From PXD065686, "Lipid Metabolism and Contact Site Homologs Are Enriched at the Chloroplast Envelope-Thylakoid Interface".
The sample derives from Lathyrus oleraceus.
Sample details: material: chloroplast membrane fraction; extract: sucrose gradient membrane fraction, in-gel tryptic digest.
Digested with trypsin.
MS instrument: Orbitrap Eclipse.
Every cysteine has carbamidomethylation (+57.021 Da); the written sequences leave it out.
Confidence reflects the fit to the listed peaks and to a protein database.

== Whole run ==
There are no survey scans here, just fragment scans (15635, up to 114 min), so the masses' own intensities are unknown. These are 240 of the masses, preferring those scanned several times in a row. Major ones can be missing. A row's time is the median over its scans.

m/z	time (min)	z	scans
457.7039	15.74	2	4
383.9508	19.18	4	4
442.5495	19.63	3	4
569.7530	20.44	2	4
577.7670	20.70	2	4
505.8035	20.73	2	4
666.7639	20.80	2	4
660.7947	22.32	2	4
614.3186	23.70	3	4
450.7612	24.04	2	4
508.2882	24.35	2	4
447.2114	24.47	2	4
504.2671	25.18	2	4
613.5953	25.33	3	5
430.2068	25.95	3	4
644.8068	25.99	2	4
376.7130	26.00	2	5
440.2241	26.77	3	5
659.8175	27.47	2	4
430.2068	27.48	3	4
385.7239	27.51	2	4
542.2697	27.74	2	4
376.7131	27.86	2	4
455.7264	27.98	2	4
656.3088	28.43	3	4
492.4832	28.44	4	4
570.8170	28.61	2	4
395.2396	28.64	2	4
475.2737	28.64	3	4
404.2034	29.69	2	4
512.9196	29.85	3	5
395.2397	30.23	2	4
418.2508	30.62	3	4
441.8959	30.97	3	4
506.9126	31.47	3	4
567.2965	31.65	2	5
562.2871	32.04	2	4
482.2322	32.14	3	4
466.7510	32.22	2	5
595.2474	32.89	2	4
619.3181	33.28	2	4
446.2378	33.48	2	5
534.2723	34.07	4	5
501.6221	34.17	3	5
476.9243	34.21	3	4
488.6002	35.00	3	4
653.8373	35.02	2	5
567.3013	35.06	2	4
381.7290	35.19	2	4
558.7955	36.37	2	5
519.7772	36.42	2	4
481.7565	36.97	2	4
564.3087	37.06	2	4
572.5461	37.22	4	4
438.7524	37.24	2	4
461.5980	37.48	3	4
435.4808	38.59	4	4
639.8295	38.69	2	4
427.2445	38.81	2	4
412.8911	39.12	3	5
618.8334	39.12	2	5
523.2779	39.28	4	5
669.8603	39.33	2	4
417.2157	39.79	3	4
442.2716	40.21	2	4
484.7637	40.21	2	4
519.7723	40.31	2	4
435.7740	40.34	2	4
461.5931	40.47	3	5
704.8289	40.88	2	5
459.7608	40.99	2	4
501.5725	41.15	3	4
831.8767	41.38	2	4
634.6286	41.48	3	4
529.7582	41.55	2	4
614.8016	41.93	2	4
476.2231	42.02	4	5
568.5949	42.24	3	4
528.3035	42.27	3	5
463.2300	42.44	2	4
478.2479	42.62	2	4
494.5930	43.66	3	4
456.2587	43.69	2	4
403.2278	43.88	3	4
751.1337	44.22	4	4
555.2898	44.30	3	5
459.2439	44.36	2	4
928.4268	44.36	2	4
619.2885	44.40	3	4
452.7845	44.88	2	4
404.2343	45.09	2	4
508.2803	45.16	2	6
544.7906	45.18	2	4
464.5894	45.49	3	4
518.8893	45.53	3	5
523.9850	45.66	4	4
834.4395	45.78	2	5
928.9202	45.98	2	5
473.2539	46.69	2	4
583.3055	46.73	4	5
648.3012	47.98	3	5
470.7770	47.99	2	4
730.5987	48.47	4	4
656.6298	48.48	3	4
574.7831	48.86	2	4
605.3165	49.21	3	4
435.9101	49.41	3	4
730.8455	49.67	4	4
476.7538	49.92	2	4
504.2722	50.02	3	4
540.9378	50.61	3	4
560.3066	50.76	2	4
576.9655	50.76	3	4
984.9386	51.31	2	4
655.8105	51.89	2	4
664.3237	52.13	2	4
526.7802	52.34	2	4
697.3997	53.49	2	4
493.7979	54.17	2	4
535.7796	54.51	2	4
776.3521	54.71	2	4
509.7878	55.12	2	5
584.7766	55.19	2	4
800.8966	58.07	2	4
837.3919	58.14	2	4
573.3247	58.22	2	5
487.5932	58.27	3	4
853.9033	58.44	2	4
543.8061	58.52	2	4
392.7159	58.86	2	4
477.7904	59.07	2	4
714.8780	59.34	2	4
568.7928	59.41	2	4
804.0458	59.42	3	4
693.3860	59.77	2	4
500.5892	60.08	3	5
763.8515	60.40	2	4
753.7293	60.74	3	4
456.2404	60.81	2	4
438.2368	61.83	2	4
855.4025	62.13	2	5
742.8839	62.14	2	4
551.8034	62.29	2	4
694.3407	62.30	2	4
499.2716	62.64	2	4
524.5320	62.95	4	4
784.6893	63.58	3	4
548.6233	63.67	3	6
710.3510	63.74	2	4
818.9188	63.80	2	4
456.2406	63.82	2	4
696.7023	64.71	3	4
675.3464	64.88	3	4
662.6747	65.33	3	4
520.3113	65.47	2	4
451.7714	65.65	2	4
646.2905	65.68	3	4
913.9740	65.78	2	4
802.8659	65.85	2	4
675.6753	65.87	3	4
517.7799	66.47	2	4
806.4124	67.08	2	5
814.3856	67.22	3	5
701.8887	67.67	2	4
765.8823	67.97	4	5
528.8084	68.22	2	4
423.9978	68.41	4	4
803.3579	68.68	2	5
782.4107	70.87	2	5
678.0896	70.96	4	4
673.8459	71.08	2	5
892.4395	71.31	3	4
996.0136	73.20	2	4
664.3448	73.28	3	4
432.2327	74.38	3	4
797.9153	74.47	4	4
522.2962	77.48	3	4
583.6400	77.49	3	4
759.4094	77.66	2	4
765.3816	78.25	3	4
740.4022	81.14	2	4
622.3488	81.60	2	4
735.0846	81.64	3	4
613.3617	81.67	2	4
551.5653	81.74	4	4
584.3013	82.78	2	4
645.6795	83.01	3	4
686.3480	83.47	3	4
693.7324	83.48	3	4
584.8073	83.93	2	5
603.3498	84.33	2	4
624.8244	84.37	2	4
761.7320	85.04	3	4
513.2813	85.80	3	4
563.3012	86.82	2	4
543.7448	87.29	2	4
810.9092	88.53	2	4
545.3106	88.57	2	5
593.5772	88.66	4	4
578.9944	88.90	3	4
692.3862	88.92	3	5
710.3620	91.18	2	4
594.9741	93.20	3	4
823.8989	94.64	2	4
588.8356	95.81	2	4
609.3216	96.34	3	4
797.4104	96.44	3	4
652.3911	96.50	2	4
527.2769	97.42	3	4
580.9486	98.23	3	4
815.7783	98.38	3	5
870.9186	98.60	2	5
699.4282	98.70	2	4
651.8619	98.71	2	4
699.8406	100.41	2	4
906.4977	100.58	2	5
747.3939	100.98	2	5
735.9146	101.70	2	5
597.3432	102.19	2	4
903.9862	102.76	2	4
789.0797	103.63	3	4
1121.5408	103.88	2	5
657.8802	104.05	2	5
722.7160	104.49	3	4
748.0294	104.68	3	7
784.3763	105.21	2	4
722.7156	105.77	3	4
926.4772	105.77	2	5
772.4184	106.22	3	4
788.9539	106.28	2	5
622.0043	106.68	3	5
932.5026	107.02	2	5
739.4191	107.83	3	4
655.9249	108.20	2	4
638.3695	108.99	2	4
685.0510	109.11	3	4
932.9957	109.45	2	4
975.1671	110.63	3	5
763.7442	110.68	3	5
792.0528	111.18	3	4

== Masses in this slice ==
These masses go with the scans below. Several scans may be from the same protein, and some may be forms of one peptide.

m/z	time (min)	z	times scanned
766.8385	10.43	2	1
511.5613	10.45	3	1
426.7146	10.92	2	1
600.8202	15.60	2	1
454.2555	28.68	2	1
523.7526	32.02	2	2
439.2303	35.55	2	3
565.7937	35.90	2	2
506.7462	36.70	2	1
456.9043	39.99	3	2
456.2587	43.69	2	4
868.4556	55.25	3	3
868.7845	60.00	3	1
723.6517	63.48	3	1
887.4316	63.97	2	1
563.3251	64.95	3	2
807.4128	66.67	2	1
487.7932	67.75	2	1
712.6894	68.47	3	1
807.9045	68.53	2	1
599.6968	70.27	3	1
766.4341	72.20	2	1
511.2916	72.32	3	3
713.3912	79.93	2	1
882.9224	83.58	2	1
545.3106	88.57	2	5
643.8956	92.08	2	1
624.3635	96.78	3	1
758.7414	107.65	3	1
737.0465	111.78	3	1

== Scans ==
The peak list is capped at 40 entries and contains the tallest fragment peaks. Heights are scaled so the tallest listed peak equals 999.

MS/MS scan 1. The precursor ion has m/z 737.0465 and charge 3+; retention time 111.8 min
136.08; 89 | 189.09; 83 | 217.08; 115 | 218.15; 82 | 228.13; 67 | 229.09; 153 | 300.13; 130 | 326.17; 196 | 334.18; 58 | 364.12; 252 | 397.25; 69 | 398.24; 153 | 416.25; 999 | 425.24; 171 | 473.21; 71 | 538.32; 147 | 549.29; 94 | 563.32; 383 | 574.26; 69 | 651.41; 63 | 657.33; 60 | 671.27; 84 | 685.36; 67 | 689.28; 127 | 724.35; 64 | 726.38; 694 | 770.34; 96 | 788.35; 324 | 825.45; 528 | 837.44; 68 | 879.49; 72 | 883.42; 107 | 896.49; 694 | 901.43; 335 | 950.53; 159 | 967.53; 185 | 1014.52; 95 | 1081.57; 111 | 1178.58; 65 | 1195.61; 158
Annotated peaks:
immonium Y: 136.08
a2+: 189.09
b2+: 217.08
y2+: 218.15
int. IN: 228.13
int. NN: 229.09
int. NNA: 300.13
int. PLD: 326.17
int. AVY: 334.18
b3+: 364.12
y4-H2O+: 398.24
y4+: 416.25
int. PLDV: 425.24
int. M(ox)PLD: 473.21
int. PLDVL: 538.32
y5+: 563.32
b5+: 574.26
int. PLDVLI: 651.41
b6-H2O+: 671.27
b6+: 689.28
b7-CH4SO+: 724.35
y6+: 726.38
b7-H2O+: 770.34
b7+: 788.35
y7+: 825.45
b8-CH4SO+: 837.44
b8-H2O+: 883.42
y8+: 896.49
b8+: 901.43
y9+: 967.53
b9+: 1014.52
y10+: 1081.57
y11-NH3+: 1178.58
y11+: 1195.61
Proposed sequence: SEM(ox)PLDVLINNAAVYFPTAK (confidence 99%)

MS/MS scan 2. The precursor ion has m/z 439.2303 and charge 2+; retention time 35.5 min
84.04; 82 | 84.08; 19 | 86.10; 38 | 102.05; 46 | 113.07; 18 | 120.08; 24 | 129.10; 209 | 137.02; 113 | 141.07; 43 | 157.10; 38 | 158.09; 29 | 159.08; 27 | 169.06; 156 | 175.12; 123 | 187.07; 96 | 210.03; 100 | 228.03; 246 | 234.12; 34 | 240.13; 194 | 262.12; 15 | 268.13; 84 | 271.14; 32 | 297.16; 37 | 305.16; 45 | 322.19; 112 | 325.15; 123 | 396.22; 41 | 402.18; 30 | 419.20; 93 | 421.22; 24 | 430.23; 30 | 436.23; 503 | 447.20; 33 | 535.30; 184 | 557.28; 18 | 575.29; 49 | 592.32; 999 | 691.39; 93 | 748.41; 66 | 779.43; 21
Annotated peaks: nothing assigned
Proposed sequence: no peptide assigned

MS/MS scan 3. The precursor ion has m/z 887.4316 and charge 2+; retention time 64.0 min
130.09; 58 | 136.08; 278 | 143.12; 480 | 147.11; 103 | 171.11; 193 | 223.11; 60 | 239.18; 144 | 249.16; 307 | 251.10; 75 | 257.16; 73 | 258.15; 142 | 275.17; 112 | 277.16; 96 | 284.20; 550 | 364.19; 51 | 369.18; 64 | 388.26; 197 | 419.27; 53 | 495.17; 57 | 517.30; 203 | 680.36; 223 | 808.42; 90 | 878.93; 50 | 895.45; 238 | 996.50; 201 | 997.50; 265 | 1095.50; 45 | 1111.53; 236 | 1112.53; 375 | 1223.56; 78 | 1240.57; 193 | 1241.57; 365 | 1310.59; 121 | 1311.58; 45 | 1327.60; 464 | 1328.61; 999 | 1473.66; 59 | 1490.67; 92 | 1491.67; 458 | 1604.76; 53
Annotated peaks:
y1-NH3+: 130.09
immonium Y: 136.08
a2+: 143.12
y1+: 147.11
b2+: 171.11
int. YS-CO: 223.11
int. LY-CO: 249.16
int. YS: 251.10
y2-H2O+: 257.16
y2-NH3+: 258.15
y2+: 275.17
int. LY: 277.16
b3+: 284.20
int. LYS: 364.19
y3+: 388.26
int. YSED: 495.17
y4+: 517.30
y5+: 680.36
y6+: 808.42
y7+: 895.45
y8+: 996.50
y9+: 1111.53
y10+: 1240.57
y11+: 1327.60
y12+: 1490.67
Proposed sequence: GILYSEDTSQYELQK (confidence 99%)

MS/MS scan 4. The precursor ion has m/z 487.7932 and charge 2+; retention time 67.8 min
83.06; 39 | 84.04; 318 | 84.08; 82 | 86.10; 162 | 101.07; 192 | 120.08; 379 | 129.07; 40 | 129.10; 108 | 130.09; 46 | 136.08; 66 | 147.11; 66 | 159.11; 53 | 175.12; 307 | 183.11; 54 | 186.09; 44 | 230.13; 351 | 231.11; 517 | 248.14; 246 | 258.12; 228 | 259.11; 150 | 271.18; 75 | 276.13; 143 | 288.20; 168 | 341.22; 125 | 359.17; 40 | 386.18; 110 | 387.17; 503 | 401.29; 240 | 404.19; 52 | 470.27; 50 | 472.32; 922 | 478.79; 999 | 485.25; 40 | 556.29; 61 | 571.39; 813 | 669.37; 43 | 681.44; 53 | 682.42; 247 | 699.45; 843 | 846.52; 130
Annotated peaks:
immonium Q-NH3: 84.04
immonium L/I: 86.10
a1+: 101.07
immonium F: 120.08
y1+: 175.12
a2+: 248.14
b2-H2O+: 258.12
b2-NH3+: 259.11
y2-NH3+: 271.18
b2+: 276.13
y2+: 288.20
b3-H2O+: 386.18
b3-NH3+: 387.17
y3+: 401.29
b3+: 404.19
y4+: 472.32
prec-H2O++: 478.79
b4-H2O+: 485.25
b5-H2O+: 556.29
y5+: 571.39
b6-H2O+: 669.37
y6-NH3+: 682.42
y6+: 699.45
y7+: 846.52
Proposed sequence: QFQVALLR (confidence 99%)

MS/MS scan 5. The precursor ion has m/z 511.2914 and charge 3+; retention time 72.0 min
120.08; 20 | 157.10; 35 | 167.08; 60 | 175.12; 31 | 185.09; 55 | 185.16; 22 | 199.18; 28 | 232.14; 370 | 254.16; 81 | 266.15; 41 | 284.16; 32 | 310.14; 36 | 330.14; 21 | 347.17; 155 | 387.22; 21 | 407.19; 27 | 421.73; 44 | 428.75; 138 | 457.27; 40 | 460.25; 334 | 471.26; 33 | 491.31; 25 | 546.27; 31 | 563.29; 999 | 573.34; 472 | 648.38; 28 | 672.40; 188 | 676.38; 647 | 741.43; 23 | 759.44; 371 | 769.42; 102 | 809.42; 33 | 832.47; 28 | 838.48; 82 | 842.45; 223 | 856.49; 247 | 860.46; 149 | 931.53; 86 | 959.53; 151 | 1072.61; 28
Annotated peaks:
int. PS-CO: 157.10
int. PS-H2O: 167.08
y1+: 175.12
int. PS: 185.09
y2+: 232.14
b2+: 254.16
int. PSV-H2O: 266.15
int. PSV: 284.16
int. PPD: 310.14
y3-NH3+: 330.14
y3+: 347.17
b7++: 387.22
int. PPPD: 407.19
b8-H2O++: 421.73
y8++: 428.75
y4+: 460.25
b9-H2O++: 471.26
b5-NH3+: 546.27
b5+: 563.29
y5+: 573.34
a6+: 648.38
y6+: 672.40
b6+: 676.38
y7-H2O+: 741.43
y7+: 759.44
a8+: 832.47
y8-H2O+: 838.48
b8-H2O+: 842.45
y8+: 856.49
b8+: 860.46
a9+: 931.53
b9+: 959.53
b10+: 1072.61
Proposed sequence: RPPPDLPSVLLDGR (confidence 99%)

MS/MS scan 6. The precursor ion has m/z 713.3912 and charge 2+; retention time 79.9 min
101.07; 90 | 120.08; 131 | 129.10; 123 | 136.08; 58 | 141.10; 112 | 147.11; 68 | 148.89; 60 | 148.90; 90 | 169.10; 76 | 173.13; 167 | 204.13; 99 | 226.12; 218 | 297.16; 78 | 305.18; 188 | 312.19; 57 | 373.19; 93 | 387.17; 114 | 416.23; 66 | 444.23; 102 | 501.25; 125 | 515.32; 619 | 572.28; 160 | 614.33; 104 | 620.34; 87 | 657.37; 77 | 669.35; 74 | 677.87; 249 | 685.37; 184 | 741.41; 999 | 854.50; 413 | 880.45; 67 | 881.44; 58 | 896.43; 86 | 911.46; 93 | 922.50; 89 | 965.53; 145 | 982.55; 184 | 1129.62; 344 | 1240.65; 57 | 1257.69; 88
Annotated peaks:
immonium Q: 101.07
immonium F: 120.08
y1-H2O+: 129.10
a2+: 141.10
y1+: 147.11
b2+: 169.10
y2+: 204.13
int. PQ: 226.12
b3+: 297.16
y3+: 305.18
int. PLT: 312.19
int. PQF: 373.19
a4+: 416.23
b4+: 444.23
int. PQFQ: 501.25
y5+: 515.32
b5+: 572.28
int. PQFQL: 614.33
y11-H2O++: 620.34
a6+: 657.37
y12-NH3++: 669.35
y12++: 677.87
b6+: 685.37
y7+: 741.41
y8+: 854.50
b8+: 911.46
y9-NH3+: 965.53
y9+: 982.55
y10+: 1129.62
y11-NH3+: 1240.65
y11+: 1257.69
Proposed sequence: APQFQLPEPLTGK (confidence 99%)

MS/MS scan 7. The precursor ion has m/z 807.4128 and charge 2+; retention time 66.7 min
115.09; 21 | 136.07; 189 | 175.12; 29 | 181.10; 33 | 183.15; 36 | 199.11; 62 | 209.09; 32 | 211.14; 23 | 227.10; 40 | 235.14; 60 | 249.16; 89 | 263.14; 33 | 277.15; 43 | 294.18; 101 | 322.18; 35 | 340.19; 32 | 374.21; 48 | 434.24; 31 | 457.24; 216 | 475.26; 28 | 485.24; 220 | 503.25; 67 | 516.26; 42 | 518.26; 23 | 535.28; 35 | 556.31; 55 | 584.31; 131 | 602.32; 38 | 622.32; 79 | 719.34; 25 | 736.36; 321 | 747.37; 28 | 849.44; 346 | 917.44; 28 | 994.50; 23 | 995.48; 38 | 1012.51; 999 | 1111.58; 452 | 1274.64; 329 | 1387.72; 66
Annotated peaks:
immonium Y: 136.07
y1+: 175.12
int. PI-CO: 183.15
a2+: 199.11
b2-H2O+: 209.09
int. PI: 211.14
b2+: 227.10
int. YV-CO: 235.14
int. IY-CO: 249.16
int. YV: 263.14
int. IY: 277.15
b3-H2O+: 322.18
b3+: 340.19
int. PIY: 374.21
y4+: 434.24
a4+: 475.26
b4-H2O+: 485.24
b4+: 503.25
y5-NH3+: 518.26
y5+: 535.28
b5-H2O+: 584.31
b5+: 602.32
y6+: 622.32
y7+: 736.36
b6-H2O+: 747.37
y8+: 849.44
y9-H2O+: 994.50
y9-NH3+: 995.48
y9+: 1012.51
y10+: 1111.58
y11+: 1274.64
y12+: 1387.72
Proposed sequence: EPIYVYINSTGTTR (confidence 99%)

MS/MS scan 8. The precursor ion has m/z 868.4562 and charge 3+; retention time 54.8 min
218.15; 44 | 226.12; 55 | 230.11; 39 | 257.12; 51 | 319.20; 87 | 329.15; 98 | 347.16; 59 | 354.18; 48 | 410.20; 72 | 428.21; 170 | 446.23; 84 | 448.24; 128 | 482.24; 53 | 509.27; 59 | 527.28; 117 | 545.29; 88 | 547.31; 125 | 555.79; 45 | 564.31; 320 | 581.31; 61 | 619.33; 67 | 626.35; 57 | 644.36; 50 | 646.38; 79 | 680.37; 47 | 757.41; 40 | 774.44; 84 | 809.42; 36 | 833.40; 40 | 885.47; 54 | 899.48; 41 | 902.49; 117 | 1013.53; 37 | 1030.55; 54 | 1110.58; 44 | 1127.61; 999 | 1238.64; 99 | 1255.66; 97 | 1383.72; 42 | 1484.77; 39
Annotated peaks:
y2+: 218.15
int. QP: 226.12
int. TQ: 230.11
int. QQ: 257.12
y3+: 319.20
b4-H2O+: 329.15
b4+: 347.16
int. QQP: 354.18
b5-H2O+: 428.21
b5+: 446.23
y4+: 448.24
b6-H2O+: 527.28
b6+: 545.29
y5+: 547.31
y10-NH3++: 555.79
y10++: 564.31
int. PQQQV: 581.31
y11-H2O++: 619.33
b7-H2O+: 626.35
b7+: 644.36
y6+: 646.38
int. PQQQVV: 680.37
y7-NH3+: 757.41
y7+: 774.44
y8-NH3+: 885.47
b10-H2O+: 899.48
y8+: 902.49
y9-NH3+: 1013.53
y9+: 1030.55
y10-NH3+: 1110.58
y10+: 1127.61
y11-NH3+: 1238.64
y11+: 1255.66
y12+: 1383.72
y13+: 1484.77
Proposed sequence: STGTVVVTTATTTQQPQQQVVETAK (confidence 99%)

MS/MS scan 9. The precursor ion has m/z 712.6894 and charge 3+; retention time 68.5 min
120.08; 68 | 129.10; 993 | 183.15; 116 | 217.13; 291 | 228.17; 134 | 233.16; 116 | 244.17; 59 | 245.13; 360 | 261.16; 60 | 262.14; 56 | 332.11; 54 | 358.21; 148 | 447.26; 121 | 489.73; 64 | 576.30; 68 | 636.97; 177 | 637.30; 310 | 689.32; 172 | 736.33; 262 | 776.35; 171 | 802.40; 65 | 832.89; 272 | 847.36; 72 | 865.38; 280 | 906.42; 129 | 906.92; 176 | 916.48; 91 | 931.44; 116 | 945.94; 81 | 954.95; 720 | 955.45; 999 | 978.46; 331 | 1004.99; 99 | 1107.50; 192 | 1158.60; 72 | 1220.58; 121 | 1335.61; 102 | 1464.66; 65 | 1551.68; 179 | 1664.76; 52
Annotated peaks:
immonium F: 120.08
y1-H2O+: 129.10
int. PF-CO: 217.13
b2+: 228.17
int. FI-CO: 233.16
int. PF: 245.13
int. FI: 261.16
y2+: 262.14
int. SED: 332.11
int. PFI: 358.21
y4+: 447.26
y8++: 489.73
y5+: 576.30
y16+++: 636.97
y16+++ isotope: 637.30
int. PFISED: 689.32
y6+: 736.33
y13++: 776.35
y14++: 832.89
y7-H2O+: 847.36
y7+: 865.38
y15++: 906.42
y15++ isotope: 906.92
b8+: 916.48
y16-H2O++: 945.94
y16++: 954.95
y16++ isotope: 955.45
y8+: 978.46
y9+: 1107.50
b10+: 1158.60
y10+: 1220.58
y11+: 1335.61
y12+: 1464.66
y13+: 1551.68
y14+: 1664.76
Proposed sequence: KVPFISEDLELECEGKDK (confidence 99%)

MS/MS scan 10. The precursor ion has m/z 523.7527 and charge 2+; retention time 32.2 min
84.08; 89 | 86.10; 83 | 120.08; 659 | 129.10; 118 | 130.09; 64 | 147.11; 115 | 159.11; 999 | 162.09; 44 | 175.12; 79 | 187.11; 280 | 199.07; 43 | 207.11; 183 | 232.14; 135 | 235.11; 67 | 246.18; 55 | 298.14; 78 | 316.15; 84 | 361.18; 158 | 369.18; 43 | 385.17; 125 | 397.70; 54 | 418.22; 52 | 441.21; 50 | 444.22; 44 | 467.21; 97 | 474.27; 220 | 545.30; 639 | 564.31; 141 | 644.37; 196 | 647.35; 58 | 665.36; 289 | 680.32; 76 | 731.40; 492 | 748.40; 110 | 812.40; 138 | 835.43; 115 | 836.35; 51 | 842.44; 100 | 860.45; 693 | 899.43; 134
Annotated peaks:
immonium K-NH3: 84.08
immonium F: 120.08
y1-H2O+: 129.10
y1-NH3+: 130.09
y1+: 147.11
a2+: 207.11
b2+: 235.11
y2+: 246.18
y7-H2O++: 397.70
y8-H2O++: 441.21
y5+: 564.31
y6-H2O+: 647.35
y6+: 665.36
y7-CH4SO+: 748.40
y7+: 812.40
y8-CH4SO+: 835.43
y8+: 899.43
Proposed sequence: FSM(ox)TGNFVK (confidence 99%)
Likely also present: SVESVAIEGR, 2+, precursor 523.78. Ions: y1+ 175.12, b2+ 187.11, y2+ 232.14, b3+ 316.15, y3+ 361.18, y4+ 474.27, y5+ 545.30, y6+ 644.37, y7+ 731.40, y8+ 860.45

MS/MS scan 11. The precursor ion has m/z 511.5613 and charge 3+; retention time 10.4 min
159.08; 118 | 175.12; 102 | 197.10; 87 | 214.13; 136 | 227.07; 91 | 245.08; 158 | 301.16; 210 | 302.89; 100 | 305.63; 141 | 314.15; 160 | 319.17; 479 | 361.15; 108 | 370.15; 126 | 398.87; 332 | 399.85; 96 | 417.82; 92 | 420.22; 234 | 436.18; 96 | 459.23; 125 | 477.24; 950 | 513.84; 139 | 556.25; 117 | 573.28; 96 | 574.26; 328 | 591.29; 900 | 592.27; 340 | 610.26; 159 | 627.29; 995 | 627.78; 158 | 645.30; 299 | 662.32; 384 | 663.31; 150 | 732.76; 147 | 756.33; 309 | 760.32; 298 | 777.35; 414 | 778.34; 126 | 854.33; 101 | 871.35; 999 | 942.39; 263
Annotated peaks:
int. GT: 159.08
y1+: 175.12
b2-NH3+: 197.10
b2+: 214.13
int. DE-H2O: 227.07
int. DE: 245.08
b3+: 301.16
b6-NH3++: 305.63
b6++: 314.15
y3+: 319.17
b7-NH3++: 370.15
y4+: 420.22
b8++: 436.18
y5-H2O+: 459.23
y5+: 477.24
y6-H2O+: 573.28
y6-NH3+: 574.26
y6+: 591.29
b6-NH3+: 610.26
b6+: 627.29
y7-NH3+: 645.30
y7+: 662.32
b7+: 756.33
y8-NH3+: 760.32
y8+: 777.35
b8-NH3+: 854.33
b8+: 871.35
b9+: 942.39
Proposed sequence: GRSPNDEDANGTGSR (confidence 99%)

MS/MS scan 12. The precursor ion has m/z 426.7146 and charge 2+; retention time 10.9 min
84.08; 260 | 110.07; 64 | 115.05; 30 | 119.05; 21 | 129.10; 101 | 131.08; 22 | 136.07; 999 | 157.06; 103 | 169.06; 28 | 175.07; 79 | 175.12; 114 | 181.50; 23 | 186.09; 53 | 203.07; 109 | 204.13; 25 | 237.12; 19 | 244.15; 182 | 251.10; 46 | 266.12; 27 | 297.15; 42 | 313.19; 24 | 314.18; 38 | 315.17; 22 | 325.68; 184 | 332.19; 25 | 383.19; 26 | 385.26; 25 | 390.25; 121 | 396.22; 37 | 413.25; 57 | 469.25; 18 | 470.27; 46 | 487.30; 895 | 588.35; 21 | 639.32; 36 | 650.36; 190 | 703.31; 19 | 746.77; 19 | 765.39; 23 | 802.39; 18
Annotated peaks:
immonium K-NH3: 84.08
immonium Y: 136.07
a2+: 175.07
y1+: 175.12
b2+: 203.07
y4++: 244.15
int. PSK: 313.19
y5++: 325.68
y6++: 383.19
y3+: 390.25
y4-NH3+: 470.27
y4+: 487.30
y5+: 650.36
y6+: 765.39
Proposed sequence: SDYPSKR (confidence 99%)
Likely also present: KGQVYSM(ox)HQGK, 3+, precursor 426.88. Ions: y2+ 204.13, b3+ 314.18, y3+ 332.19, b4+ 413.25, y4+ 469.25

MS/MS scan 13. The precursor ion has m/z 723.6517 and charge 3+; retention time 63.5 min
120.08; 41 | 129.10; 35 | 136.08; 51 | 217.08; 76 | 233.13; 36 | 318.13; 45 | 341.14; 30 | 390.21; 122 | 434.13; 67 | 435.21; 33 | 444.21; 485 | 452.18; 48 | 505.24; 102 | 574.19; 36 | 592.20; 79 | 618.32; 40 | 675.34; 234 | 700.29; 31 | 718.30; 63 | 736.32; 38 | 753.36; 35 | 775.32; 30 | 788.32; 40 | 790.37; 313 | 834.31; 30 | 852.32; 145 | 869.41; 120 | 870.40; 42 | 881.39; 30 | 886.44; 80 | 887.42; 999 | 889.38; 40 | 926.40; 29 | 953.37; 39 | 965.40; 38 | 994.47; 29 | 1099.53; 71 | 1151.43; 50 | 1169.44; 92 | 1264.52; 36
Annotated peaks: nothing assigned
Proposed sequence: no confident match

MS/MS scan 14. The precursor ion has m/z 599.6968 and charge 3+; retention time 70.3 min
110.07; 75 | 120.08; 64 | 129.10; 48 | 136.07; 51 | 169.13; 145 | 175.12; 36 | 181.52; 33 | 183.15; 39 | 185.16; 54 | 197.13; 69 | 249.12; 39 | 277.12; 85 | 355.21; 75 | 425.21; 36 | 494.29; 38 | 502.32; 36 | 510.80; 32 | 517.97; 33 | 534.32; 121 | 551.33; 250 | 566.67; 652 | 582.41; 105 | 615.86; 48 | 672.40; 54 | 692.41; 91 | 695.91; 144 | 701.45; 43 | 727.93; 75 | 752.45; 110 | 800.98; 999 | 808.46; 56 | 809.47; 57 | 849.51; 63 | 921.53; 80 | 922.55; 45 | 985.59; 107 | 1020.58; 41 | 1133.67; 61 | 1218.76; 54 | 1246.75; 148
Annotated peaks:
immonium H: 110.07
y1-H2O+: 129.10
a2+: 169.13
b2+: 197.13
y3+: 355.21
y15+++: 534.32
y16+++: 566.67
y13++: 695.91
y14++: 752.45
y15++: 800.98
y16++: 849.51
Proposed sequence: VPPIGLRPATDVLIHAK (confidence 90%)

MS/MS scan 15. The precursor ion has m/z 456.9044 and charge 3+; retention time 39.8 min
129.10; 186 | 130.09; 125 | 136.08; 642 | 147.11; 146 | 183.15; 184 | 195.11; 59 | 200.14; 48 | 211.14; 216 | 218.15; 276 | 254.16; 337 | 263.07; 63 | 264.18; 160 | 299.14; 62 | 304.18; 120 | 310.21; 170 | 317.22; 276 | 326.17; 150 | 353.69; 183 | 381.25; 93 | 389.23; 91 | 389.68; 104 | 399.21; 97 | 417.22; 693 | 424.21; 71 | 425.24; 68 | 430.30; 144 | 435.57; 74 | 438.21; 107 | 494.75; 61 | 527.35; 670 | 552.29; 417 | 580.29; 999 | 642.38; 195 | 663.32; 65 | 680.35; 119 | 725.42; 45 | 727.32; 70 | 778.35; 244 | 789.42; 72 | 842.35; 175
Annotated peaks:
y1-H2O+: 129.10
y1-NH3+: 130.09
immonium Y: 136.08
y1+: 147.11
int. PL-CO: 183.15
y2-H2O+: 200.14
int. PL: 211.14
y2+: 218.15
b2+: 254.16
int. M(ox)D: 263.07
y5++: 264.18
int. PLV: 310.21
y3+: 317.22
int. DPL: 326.17
int. PLVA: 381.25
a3+: 389.23
b3-H2O+: 399.21
b3+: 417.22
int. DPLV: 425.24
y4+: 430.30
prec-CH4SO+++: 435.57
y5+: 527.35
a4+: 552.29
b4+: 580.29
y6+: 642.38
b5-CH4SO+: 663.32
y7-CH4SO+: 725.42
b5+: 727.32
b6-CH4SO+: 778.35
y7+: 789.42
b6+: 842.35
Proposed sequence: RPYYM(ox)DPLVAK (confidence 99%)

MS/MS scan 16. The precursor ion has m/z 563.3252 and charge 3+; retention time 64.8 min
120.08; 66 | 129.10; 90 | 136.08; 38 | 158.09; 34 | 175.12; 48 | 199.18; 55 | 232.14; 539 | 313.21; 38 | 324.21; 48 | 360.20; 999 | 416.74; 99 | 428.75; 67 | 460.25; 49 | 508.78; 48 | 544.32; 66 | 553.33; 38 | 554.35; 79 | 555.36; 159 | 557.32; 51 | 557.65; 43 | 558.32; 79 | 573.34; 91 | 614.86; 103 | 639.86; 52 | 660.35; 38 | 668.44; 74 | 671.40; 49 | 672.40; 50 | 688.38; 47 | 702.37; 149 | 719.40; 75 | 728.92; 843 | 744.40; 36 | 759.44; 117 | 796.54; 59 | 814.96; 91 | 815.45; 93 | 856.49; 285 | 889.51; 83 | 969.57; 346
Compared with scan 5, this peptide measures about 156.10 Da heavier. The peaks in common include scan 5's y1+, y2+, y4+, y5+, y6+, y7+, y8+ and y8++. Shifted by that mass: scan 5's b5+ to 719.40 (b6+ here).
Annotated peaks:
y1-NH3+: 158.09
y1+: 175.12
y2+: 232.14
b2+: 313.21
b6++: 360.20
b7++: 416.74
y8++: 428.75
y4+: 460.25
b9++: 508.78
prec-H2O+++: 557.32
prec-NH3+++: 557.65
b10++: 558.32
y5+: 573.34
b11++: 614.86
y12++: 639.86
b12++: 671.40
y6+: 672.40
y13++: 688.38
b6-NH3+: 702.37
b6+: 719.40
b13++: 728.92
y7+: 759.44
b7-NH3+: 815.45
y8+: 856.49
y9+: 969.57
Proposed sequence: RRPPPDLPSVLLDGR (confidence 99%)

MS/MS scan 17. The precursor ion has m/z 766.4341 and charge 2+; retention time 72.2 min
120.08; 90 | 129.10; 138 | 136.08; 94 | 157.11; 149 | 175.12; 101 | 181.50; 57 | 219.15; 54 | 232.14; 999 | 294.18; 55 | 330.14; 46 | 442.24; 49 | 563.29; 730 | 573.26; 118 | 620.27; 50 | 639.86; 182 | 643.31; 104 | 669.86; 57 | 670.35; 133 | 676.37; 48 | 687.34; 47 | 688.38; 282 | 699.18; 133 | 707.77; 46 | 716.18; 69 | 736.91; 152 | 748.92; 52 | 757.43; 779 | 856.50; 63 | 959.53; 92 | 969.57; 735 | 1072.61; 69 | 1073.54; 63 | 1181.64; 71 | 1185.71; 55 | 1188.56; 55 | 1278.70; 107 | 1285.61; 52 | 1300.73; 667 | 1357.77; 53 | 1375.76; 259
The same neutral mass as scan 5, in a different charge state and at about the same time. Shared peaks include scan 5's b5+, b6+, b9+, b10+, y1+, y2+ and y8+.
Annotated peaks:
y1-H2O+: 157.11
y1+: 175.12
y2+: 232.14
y3-NH3+: 330.14
y4-H2O+: 442.24
b5+: 563.29
y12++: 639.86
b6+: 676.37
y13++: 688.38
prec-H2O++: 757.43
y8+: 856.50
b9+: 959.53
y9+: 969.57
b10+: 1072.61
y11+: 1181.64
b11+: 1185.71
y12+: 1278.70
b12+: 1300.73
b13+: 1357.77
y13+: 1375.76
Proposed sequence: RPPPDLPSVLLDGR (confidence 99%)

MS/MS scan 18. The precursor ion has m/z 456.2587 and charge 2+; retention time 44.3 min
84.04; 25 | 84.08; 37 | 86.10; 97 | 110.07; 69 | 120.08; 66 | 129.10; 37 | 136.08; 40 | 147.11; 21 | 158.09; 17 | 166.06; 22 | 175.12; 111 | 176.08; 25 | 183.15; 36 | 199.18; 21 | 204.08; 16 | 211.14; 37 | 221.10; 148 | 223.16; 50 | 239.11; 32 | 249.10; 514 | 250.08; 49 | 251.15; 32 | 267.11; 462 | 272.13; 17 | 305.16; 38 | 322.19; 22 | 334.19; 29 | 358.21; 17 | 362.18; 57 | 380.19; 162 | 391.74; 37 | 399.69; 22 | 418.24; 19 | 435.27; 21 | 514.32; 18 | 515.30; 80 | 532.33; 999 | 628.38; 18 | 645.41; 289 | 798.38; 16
Annotated peaks:
immonium E-H2O: 84.04
immonium L/I: 86.10
immonium H: 110.07
immonium F: 120.08
y1-NH3+: 158.09
y1+: 175.12
int. IP-CO: 183.15
int. IP: 211.14
int. HI-CO: 223.16
a2+: 239.11
b2-H2O+: 249.10
int. HI: 251.15
b2+: 267.11
y2-NH3+: 305.16
y2+: 322.19
int. PLF: 358.21
b3-H2O+: 362.18
b3+: 380.19
y6++: 391.74
y3-NH3+: 418.24
y3+: 435.27
y4-H2O+: 514.32
y4-NH3+: 515.30
y4+: 532.33
y5-NH3+: 628.38
y5+: 645.41
Proposed sequence: EHIPLFR (confidence 99%)

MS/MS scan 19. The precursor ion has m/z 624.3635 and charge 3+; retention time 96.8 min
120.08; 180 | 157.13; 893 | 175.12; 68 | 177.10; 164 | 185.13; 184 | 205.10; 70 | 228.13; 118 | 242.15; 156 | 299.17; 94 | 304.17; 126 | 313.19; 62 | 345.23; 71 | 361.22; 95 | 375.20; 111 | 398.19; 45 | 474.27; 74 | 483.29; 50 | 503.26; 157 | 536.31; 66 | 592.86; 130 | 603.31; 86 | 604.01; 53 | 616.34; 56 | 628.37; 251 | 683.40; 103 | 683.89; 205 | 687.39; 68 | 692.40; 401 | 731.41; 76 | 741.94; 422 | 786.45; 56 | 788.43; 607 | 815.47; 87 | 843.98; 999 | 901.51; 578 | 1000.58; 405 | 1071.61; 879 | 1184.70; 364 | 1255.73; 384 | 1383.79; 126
Annotated peaks:
immonium F: 120.08
a2+: 157.13
y1+: 175.12
int. GF-CO: 177.10
b2+: 185.13
int. GF: 205.10
int. VQ: 228.13
b3+: 242.15
int. VQA: 299.17
int. GFV: 304.17
int. QAI: 313.19
y3+: 345.23
int. FVQ: 375.20
y4+: 474.27
y10++: 536.31
y11++: 592.86
y5+: 603.31
b6+: 616.34
y12++: 628.37
y13-H2O++: 683.40
y13-NH3++: 683.89
b7+: 687.39
y13++: 692.40
y6+: 731.41
y14++: 741.94
y7+: 788.43
y15++: 815.47
y16++: 843.98
y8+: 901.51
y9+: 1000.58
y10+: 1071.61
y11+: 1184.70
y12+: 1255.73
y13+: 1383.79
Proposed sequence: AIGFVQAIAVIGKEEGIR (confidence 99%)

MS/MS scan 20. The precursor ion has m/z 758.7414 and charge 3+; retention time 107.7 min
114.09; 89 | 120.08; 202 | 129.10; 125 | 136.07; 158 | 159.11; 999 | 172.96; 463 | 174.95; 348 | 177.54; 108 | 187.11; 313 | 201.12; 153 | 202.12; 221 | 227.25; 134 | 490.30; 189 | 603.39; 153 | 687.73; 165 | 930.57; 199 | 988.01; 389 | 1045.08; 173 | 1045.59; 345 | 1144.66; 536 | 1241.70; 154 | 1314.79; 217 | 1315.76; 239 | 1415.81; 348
Annotated peaks:
y1-H2O+: 129.10
a2+: 159.11
b2+: 187.11
int. IS: 201.12
y4+: 490.30
y5+: 603.39
y8+: 930.57
y18++: 988.01
y9+: 1045.59
y10+: 1144.66
y12+: 1314.79
y13+: 1415.81
Proposed sequence: SVISEDDITGLVDDIVINTKK (confidence 90%)

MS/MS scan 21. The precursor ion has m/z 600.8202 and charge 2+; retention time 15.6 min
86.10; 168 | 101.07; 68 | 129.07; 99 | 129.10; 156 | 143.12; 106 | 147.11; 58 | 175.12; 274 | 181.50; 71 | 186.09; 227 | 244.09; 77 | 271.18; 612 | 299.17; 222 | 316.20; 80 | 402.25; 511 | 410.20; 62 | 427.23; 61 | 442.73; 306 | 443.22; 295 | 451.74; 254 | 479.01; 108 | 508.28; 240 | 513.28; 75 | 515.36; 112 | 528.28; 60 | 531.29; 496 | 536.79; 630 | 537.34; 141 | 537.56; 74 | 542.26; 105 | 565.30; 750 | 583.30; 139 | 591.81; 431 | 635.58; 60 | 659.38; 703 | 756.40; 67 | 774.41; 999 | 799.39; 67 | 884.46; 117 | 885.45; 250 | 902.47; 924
Annotated peaks:
immonium L/I: 86.10
a2+: 101.07
b2+: 129.07
y1+: 175.12
b3+: 186.09
int. QD: 244.09
y2-NH3+: 271.18
b4+: 299.17
y4+: 402.25
b5-NH3+: 410.20
b5+: 427.23
y8-H2O++: 442.73
y8-NH3++: 443.22
y8++: 451.74
y9++: 508.28
y5-H2O+: 513.28
y10-NH3++: 528.28
y5+: 531.29
y10++: 536.79
b6+: 542.26
y11++: 565.30
prec-H2O++: 591.81
y6+: 659.38
y7-H2O+: 756.40
y7+: 774.41
b8+: 799.39
y8-H2O+: 884.46
y8-NH3+: 885.45
y8+: 902.47
Proposed sequence: AGGLQDKEGGIR (confidence 99%)

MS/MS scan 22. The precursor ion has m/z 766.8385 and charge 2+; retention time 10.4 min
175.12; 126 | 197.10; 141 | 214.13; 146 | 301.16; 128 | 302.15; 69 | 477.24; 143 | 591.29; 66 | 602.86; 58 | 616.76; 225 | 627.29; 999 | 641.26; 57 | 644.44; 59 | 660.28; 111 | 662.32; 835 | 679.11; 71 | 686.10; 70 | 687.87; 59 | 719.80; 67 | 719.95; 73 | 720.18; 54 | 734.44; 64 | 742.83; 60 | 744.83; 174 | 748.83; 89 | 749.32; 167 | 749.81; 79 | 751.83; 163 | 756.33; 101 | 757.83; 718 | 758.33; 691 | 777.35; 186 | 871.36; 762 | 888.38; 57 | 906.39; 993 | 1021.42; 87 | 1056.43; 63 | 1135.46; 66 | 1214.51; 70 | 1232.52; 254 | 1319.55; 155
The same neutral mass as scan 11, at another charge and at about the same time. The peaks in common include that scan's b6+, b7+, b8+, y1+, y5+, y6+, y7+ and y8+.
Annotated peaks:
y1+: 175.12
b2-NH3+: 197.10
b2+: 214.13
b3+: 301.16
y3-NH3+: 302.15
y5+: 477.24
y6+: 591.29
y12++: 616.76
b6+: 627.29
y13++: 660.28
y7+: 662.32
b7+: 756.33
prec-H2O++: 757.83
prec-NH3++: 758.33
y8+: 777.35
b8+: 871.36
y9-H2O+: 888.38
y9+: 906.39
y10+: 1021.42
b10+: 1056.43
y11+: 1135.46
b12+: 1214.51
y12+: 1232.52
y13+: 1319.55
Proposed sequence: GRSPNDEDANGTGSR (confidence 99%)

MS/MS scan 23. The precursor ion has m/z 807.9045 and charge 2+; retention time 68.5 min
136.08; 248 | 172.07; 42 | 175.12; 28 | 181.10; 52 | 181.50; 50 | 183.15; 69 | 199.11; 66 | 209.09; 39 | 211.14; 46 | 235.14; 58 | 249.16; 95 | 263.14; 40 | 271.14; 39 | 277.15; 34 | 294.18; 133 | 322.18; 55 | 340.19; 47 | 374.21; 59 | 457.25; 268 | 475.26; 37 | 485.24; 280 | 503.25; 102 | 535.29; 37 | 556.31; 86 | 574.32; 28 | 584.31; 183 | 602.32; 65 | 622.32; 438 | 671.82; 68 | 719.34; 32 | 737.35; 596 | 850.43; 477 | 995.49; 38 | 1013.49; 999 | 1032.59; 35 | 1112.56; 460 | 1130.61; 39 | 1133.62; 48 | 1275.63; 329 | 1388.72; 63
Against scan 7, this peptide measures about 0.98 Da heavier. Shared peaks include scan 7's b3+, b4+, b5+, y1+, y5+ and y6+. Shifted by that mass: that scan's y7+ to 737.35, y8+ to 850.43, y9+ to 1013.49, y10+ to 1112.56, y11+ to 1275.63.
Annotated peaks:
immonium Y: 136.08
y1+: 175.12
int. PI-CO: 183.15
a2+: 199.11
b2-H2O+: 209.09
int. PI: 211.14
int. YV-CO: 235.14
int. IY-CO: 249.16
int. YV: 263.14
int. IY: 277.15
b3-H2O+: 322.18
b3+: 340.19
int. PIY: 374.21
a4+: 475.26
b4-H2O+: 485.24
b4+: 503.25
y5+: 535.29
a5+: 574.32
b5-H2O+: 584.31
b5+: 602.32
y6+: 622.32
y7+: 737.35
y8+: 850.43
y9-H2O+: 995.49
y9+: 1013.49
y10+: 1112.56
y11+: 1275.63
y12+: 1388.72
Proposed sequence: EPIYVYIN(deam)STGTTR (confidence 99%)

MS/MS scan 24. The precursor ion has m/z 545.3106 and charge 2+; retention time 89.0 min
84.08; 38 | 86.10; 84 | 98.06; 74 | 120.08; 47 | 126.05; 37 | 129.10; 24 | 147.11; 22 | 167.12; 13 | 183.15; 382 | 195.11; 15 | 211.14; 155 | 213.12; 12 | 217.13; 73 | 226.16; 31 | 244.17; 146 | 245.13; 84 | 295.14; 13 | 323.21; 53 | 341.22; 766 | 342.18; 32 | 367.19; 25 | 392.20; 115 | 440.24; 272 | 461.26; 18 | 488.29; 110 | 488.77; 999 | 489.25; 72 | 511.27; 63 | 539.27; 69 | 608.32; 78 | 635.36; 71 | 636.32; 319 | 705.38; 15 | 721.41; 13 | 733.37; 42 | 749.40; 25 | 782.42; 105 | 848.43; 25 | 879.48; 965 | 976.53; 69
Annotated peaks:
immonium K-NH3: 84.08
immonium L/I: 86.10
immonium F: 120.08
y1-H2O+: 129.10
y1+: 147.11
int. PP-CO: 167.12
a2+: 183.15
int. PP: 195.11
b2+: 211.14
int. PF-CO: 217.13
y2-H2O+: 226.16
y2+: 244.17
int. PF: 245.13
int. FF: 295.14
y3-H2O+: 323.21
y3+: 341.22
int. PPF: 342.18
int. PFF: 392.20
y7++: 440.24
y4+: 488.29
y8++: 488.77
int. PPFF: 489.25
int. PFFF: 539.27
y5+: 635.36
int. PPFFF: 636.32
a6+: 721.41
int. PPFFFP: 733.37
b6+: 749.40
y6+: 782.42
y7+: 879.48
y8+: 976.53
Proposed sequence: LPPFFFPPK (confidence 99%)

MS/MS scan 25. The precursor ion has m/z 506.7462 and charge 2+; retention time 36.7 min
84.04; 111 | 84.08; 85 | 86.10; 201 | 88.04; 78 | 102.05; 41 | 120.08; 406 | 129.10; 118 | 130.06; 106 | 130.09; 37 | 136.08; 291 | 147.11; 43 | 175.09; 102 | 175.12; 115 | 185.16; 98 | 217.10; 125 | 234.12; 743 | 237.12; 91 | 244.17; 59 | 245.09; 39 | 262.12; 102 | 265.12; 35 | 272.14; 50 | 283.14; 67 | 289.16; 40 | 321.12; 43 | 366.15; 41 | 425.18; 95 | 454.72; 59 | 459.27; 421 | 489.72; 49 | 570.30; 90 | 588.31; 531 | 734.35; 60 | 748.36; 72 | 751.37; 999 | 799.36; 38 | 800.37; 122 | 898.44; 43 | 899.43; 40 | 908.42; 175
Annotated peaks:
immonium E-H2O: 84.04
immonium L/I: 86.10
immonium E: 102.05
immonium F: 120.08
immonium Y: 136.08
y1+: 175.12
a2+: 234.12
b2-NH3+: 245.09
b2+: 262.12
y2-NH3+: 272.14
y2+: 289.16
b3+: 425.18
y4+: 459.27
y5-H2O+: 570.30
y5+: 588.31
y6-NH3+: 734.35
y6+: 751.37
y7+: 898.44
Proposed sequence: NFYEGINR (confidence 99%)

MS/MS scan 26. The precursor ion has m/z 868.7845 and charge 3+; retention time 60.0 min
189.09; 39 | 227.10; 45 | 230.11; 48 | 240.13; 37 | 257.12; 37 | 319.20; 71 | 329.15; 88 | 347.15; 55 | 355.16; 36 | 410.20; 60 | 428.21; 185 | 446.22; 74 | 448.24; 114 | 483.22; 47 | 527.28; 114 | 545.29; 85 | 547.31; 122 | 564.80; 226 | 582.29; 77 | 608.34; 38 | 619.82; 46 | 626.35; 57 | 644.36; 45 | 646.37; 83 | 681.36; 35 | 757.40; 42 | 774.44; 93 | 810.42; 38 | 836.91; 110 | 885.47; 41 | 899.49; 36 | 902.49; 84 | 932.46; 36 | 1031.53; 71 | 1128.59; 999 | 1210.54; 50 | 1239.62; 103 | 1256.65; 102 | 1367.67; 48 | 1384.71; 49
Compared with scan 8, this peptide measures about 0.98 Da heavier. Recurring here: that scan's b6+, b7+, y3+, y4+, y5+, y6+, y7+ and y8+. Moved by the same mass, divided by the ion's charge: that scan's y9+ to 1031.53, y10+ to 1128.59, y10++ to 564.80, y11+ to 1256.65, y12+ to 1384.71.
Annotated peaks:
b2+: 189.09
int. PQ(deam): 227.10
int. TQ: 230.11
int. QQ: 257.12
y3+: 319.20
b4-H2O+: 329.15
b4+: 347.15
int. QPQ(deam): 355.16
b5-H2O+: 428.21
b5+: 446.22
y4+: 448.24
int. QQPQ(deam): 483.22
b6-H2O+: 527.28
b6+: 545.29
y5+: 547.31
y10++: 564.80
int. PQ(deam)QQV: 582.29
y11-H2O++: 619.82
b7-H2O+: 626.35
b7+: 644.36
y6+: 646.37
int. PQ(deam)QQVV: 681.36
y7-NH3+: 757.40
y7+: 774.44
y8-NH3+: 885.47
b10-H2O+: 899.49
y8+: 902.49
y9+: 1031.53
y10+: 1128.59
y11-NH3+: 1239.62
y11+: 1256.65
y12-NH3+: 1367.67
y12+: 1384.71
Proposed sequence: STGTVVVTTATTTQQPQ(deam)QQVVETAK (confidence 95%)

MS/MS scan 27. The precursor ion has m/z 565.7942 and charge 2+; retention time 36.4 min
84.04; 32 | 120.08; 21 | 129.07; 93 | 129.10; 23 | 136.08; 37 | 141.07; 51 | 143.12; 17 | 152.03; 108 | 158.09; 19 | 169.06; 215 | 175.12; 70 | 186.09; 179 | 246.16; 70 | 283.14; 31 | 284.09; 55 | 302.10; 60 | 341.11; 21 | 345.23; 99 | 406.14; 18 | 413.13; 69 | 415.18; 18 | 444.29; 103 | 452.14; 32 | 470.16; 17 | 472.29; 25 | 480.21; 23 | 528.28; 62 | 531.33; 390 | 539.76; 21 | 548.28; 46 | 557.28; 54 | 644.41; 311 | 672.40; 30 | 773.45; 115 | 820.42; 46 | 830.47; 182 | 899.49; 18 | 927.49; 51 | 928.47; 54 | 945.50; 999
Annotated peaks:
immonium E-H2O: 84.04
a2+: 158.09
b2-NH3+: 169.06
y1+: 175.12
b2+: 186.09
y2+: 246.16
b3-NH3+: 284.09
int. N(deam)GE: 302.10
b4-NH3+: 341.11
y3+: 345.23
int. N(deam)GEL: 415.18
y4+: 444.29
b5-NH3+: 470.16
y10-H2O++: 528.28
y5+: 531.33
prec-NH3++: 557.28
y6+: 644.41
y7+: 773.45
y8+: 830.47
y9-H2O+: 927.49
y9-NH3+: 928.47
y9+: 945.50
Proposed sequence: GQN(deam)GELSVVAR (confidence 99%)

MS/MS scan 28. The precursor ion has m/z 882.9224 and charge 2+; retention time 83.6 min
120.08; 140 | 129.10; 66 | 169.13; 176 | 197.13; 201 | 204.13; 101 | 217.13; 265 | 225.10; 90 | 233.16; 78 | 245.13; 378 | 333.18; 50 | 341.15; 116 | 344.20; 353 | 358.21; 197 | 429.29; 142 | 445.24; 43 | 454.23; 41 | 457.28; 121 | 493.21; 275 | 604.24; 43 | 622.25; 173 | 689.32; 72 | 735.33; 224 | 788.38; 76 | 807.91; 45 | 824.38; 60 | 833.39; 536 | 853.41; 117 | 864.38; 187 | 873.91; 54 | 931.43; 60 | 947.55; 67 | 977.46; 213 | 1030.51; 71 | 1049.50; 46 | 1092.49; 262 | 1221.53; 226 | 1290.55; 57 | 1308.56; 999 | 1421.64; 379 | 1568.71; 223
Annotated peaks:
immonium F: 120.08
y1-H2O+: 129.10
a2+: 169.13
b2+: 197.13
y2+: 204.13
int. PF-CO: 217.13
int. PF: 245.13
y3+: 333.18
b3+: 344.20
int. PFI: 358.21
a4+: 429.29
int. PFIS: 445.24
b4+: 457.28
y4+: 493.21
y5-H2O+: 604.24
y5+: 622.25
int. PFISED: 689.32
y6+: 735.33
b7+: 788.38
y14-H2O++: 824.38
y14++: 833.39
y7+: 864.38
prec-H2O++: 873.91
y8+: 977.46
b9+: 1030.51
y9+: 1092.49
y10+: 1221.53
y11-H2O+: 1290.55
y11+: 1308.56
y12+: 1421.64
y13+: 1568.71
Proposed sequence: VPFISEDLELECEGK (confidence 99%)

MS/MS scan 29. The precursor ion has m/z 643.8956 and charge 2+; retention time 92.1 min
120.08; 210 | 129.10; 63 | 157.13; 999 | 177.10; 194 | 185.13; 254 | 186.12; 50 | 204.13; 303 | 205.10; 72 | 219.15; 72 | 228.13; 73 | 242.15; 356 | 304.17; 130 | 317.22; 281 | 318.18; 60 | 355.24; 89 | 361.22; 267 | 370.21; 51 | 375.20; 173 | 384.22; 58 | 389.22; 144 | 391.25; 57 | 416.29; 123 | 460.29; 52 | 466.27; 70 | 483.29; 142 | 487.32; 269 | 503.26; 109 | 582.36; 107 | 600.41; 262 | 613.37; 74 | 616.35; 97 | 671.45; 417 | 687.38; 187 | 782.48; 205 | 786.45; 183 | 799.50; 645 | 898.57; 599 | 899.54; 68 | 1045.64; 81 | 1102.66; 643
Compared with scan 19, the neutral mass is about 584.29 Da lighter. The peaks in common include scan 19's b2+, b3+, b6+ and b7+. Shifted by that mass: scan 19's y7+ to 204.13 (y2+ here), y8+ to 317.22 (y3+ here), y9+ to 416.29 (y4+ here), y10+ to 487.32 (y5+ here), y11+ to 600.41 (y6+ here).
Annotated peaks:
immonium F: 120.08
y1-H2O+: 129.10
a2+: 157.13
int. GF-CO: 177.10
b2+: 185.13
y2-H2O+: 186.12
y2+: 204.13
int. GF: 205.10
int. VQ: 228.13
b3+: 242.15
int. GFV: 304.17
y3+: 317.22
int. IGF: 318.18
int. AIAV: 355.24
a4+: 361.22
int. FVQ: 375.20
int. QAIA: 384.22
b4+: 389.22
y4+: 416.29
y5+: 487.32
y6+: 600.41
b6+: 616.35
y7+: 671.45
b7+: 687.38
y8-NH3+: 782.48
y8+: 799.50
y9+: 898.57
y10+: 1045.64
y11+: 1102.66
Proposed sequence: AIGFVQAIAVIGK (confidence 99%)

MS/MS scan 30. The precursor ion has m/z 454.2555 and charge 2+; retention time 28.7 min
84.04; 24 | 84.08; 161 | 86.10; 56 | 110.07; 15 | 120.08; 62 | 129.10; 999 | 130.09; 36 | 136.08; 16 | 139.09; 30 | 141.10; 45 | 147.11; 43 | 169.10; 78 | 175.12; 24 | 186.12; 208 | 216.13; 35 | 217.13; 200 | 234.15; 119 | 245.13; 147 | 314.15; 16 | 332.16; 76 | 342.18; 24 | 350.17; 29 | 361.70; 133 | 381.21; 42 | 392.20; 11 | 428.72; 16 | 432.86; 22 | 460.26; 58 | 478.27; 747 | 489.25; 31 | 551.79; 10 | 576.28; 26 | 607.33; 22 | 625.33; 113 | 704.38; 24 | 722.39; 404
Annotated peaks:
immonium K-NH3: 84.08
immonium F: 120.08
y1-H2O+: 129.10
y1-NH3+: 130.09
y1+: 147.11
b2-NH3+: 169.10
b2+: 186.12
y2-H2O+: 216.13
int. PF-CO: 217.13
y2+: 234.15
int. PF: 245.13
int. PFS-H2O: 314.15
int. PFS: 332.16
int. PFP: 342.18
y6++: 361.70
y3+: 381.21
int. FPF: 392.20
y4-H2O+: 460.26
y4+: 478.27
int. PFPF: 489.25
int. PFPFS: 576.28
y5-H2O+: 607.33
y5+: 625.33
y6-H2O+: 704.38
y6+: 722.39
Proposed sequence: GKPFPFSK (confidence 99%)

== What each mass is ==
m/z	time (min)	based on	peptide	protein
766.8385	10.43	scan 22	GRSPNDEDANGTGSR	Uncharacterized protein (A0A9D4WFA7)
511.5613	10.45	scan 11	GRSPNDEDANGTGSR	Uncharacterized protein (A0A9D4WFA7)
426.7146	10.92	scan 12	SDYPSKR	3PCR
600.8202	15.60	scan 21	AGGLQDKEGGIR	NAD(P)-binding domain-containing protein (A0A9D4Y402)
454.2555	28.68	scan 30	GKPFPFSK	Nuclear transport factor 2 domain-containing protein (A0A9D4Y338)
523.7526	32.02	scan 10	FSM(ox)TGNFVK	Plastid-lipid-associated protein 12 (A0A9D5A8M4)
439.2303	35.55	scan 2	no label	-
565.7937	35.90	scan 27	GQN(deam)GELSVVAR	Uncharacterized protein (A0A9D4Y2V5)
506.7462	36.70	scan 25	NFYEGINR	Nuclear transport factor 2 domain-containing protein (A0A9D4Y338)
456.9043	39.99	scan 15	RPYYM(ox)DPLVAK	ATP-dependent Clp protease proteolytic subunit (A0A9D5AWC5)
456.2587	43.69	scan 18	EHIPLFR	3PCR
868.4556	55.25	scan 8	STGTVVVTTATTTQQPQQQVVETAK	Uncharacterized protein (A0A9D4WFA7)
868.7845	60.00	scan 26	STGTVVVTTATTTQQPQ(deam)QQVVETAK	Uncharacterized protein (A0A9D4WFA7)
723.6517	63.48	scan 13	no label	-
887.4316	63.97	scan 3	GILYSEDTSQYELQK	Protein DETOXIFICATION (A0A9D4ZY97)
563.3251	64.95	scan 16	RRPPPDLPSVLLDGR	ATP-dependent Clp protease proteolytic subunit (A0A9D5AWC5)
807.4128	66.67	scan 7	EPIYVYINSTGTTR	ATP-dependent Clp protease proteolytic subunit (A0A9D5AWC5)
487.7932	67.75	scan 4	QFQVALLR	argininosuccinate lyase (A0A9D5AG87)
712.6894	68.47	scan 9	KVPFISEDLELECEGKDK	Photosystem I reaction center subunit N, chloroplastic (A0A9D4WLL5)
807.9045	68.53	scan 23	EPIYVYIN(deam)STGTTR	ATP-dependent Clp protease proteolytic subunit (A0A9D5AWC5)
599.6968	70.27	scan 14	VPPIGLRPATDVLIHAK	ATP-dependent Clp protease proteolytic subunit (A0A9D5AWC5)
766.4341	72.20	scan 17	RPPPDLPSVLLDGR	ATP-dependent Clp protease proteolytic subunit (A0A9D5AWC5)
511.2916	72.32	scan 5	RPPPDLPSVLLDGR	ATP-dependent Clp protease proteolytic subunit (A0A9D5AWC5)
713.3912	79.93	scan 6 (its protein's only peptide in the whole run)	APQFQLPEPLTGK	Lipoxygenase (A0A9D4Y5V3) (rests on one peptide)
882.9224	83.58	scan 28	VPFISEDLELECEGK	Photosystem I reaction center subunit N, chloroplastic (A0A9D4WLL5)
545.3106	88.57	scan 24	LPPFFFPPK	Uncharacterized protein (A0A9D4WFA7)
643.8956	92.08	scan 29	AIGFVQAIAVIGK	Uncharacterized protein (A0A9D4Y2V5)
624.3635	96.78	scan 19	AIGFVQAIAVIGKEEGIR	Uncharacterized protein (A0A9D4Y2V5)
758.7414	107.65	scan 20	SVISEDDITGLVDDIVINTKK	Uncharacterized protein (A0A9D5BJP3)
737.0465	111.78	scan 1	SEM(ox)PLDVLINNAAVYFPTAK	3PCR

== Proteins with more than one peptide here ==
- Scans 1, 12 and 18: 3 peptides of Protochlorophyllide reductase, chloroplastic (3PCR, Q01289). These scans cover residues 161-180, 214-220 and 316-322 of its 399 residues.
- Scans 5, 7, 14, 15, 16, 17 and 23: 5 peptides of ATP-dependent Clp protease proteolytic subunit (KIW84_030541, A0A9D5AWC5). These scans cover residues 112-126, 156-169, 234-250 and 280-290 of its 329 residues.
- Scans 8, 11, 22, 24 and 26: 3 peptides of Uncharacterized protein (KIW84_064789, A0A9D4WFA7). These scans cover residues 31-55, 71-79 and 158-172 of its 175 residues.
- Scans 9 and 28: 2 peptides of Photosystem I reaction center subunit N, chloroplastic (KIW84_052037, A0A9D4WLL5). These scans cover residues 142-159 of its 170 residues.
- Scans 19, 27 and 29: 3 peptides of Uncharacterized protein (KIW84_034204, A0A9D4Y2V5). These scans cover residues 151-168 and 201-211 of its 406 residues.
- Scans 25 and 30: 2 peptides of Nuclear transport factor 2 domain-containing protein (KIW84_035797, A0A9D4Y338). These scans cover residues 82-89 and 160-167 of its 221 residues.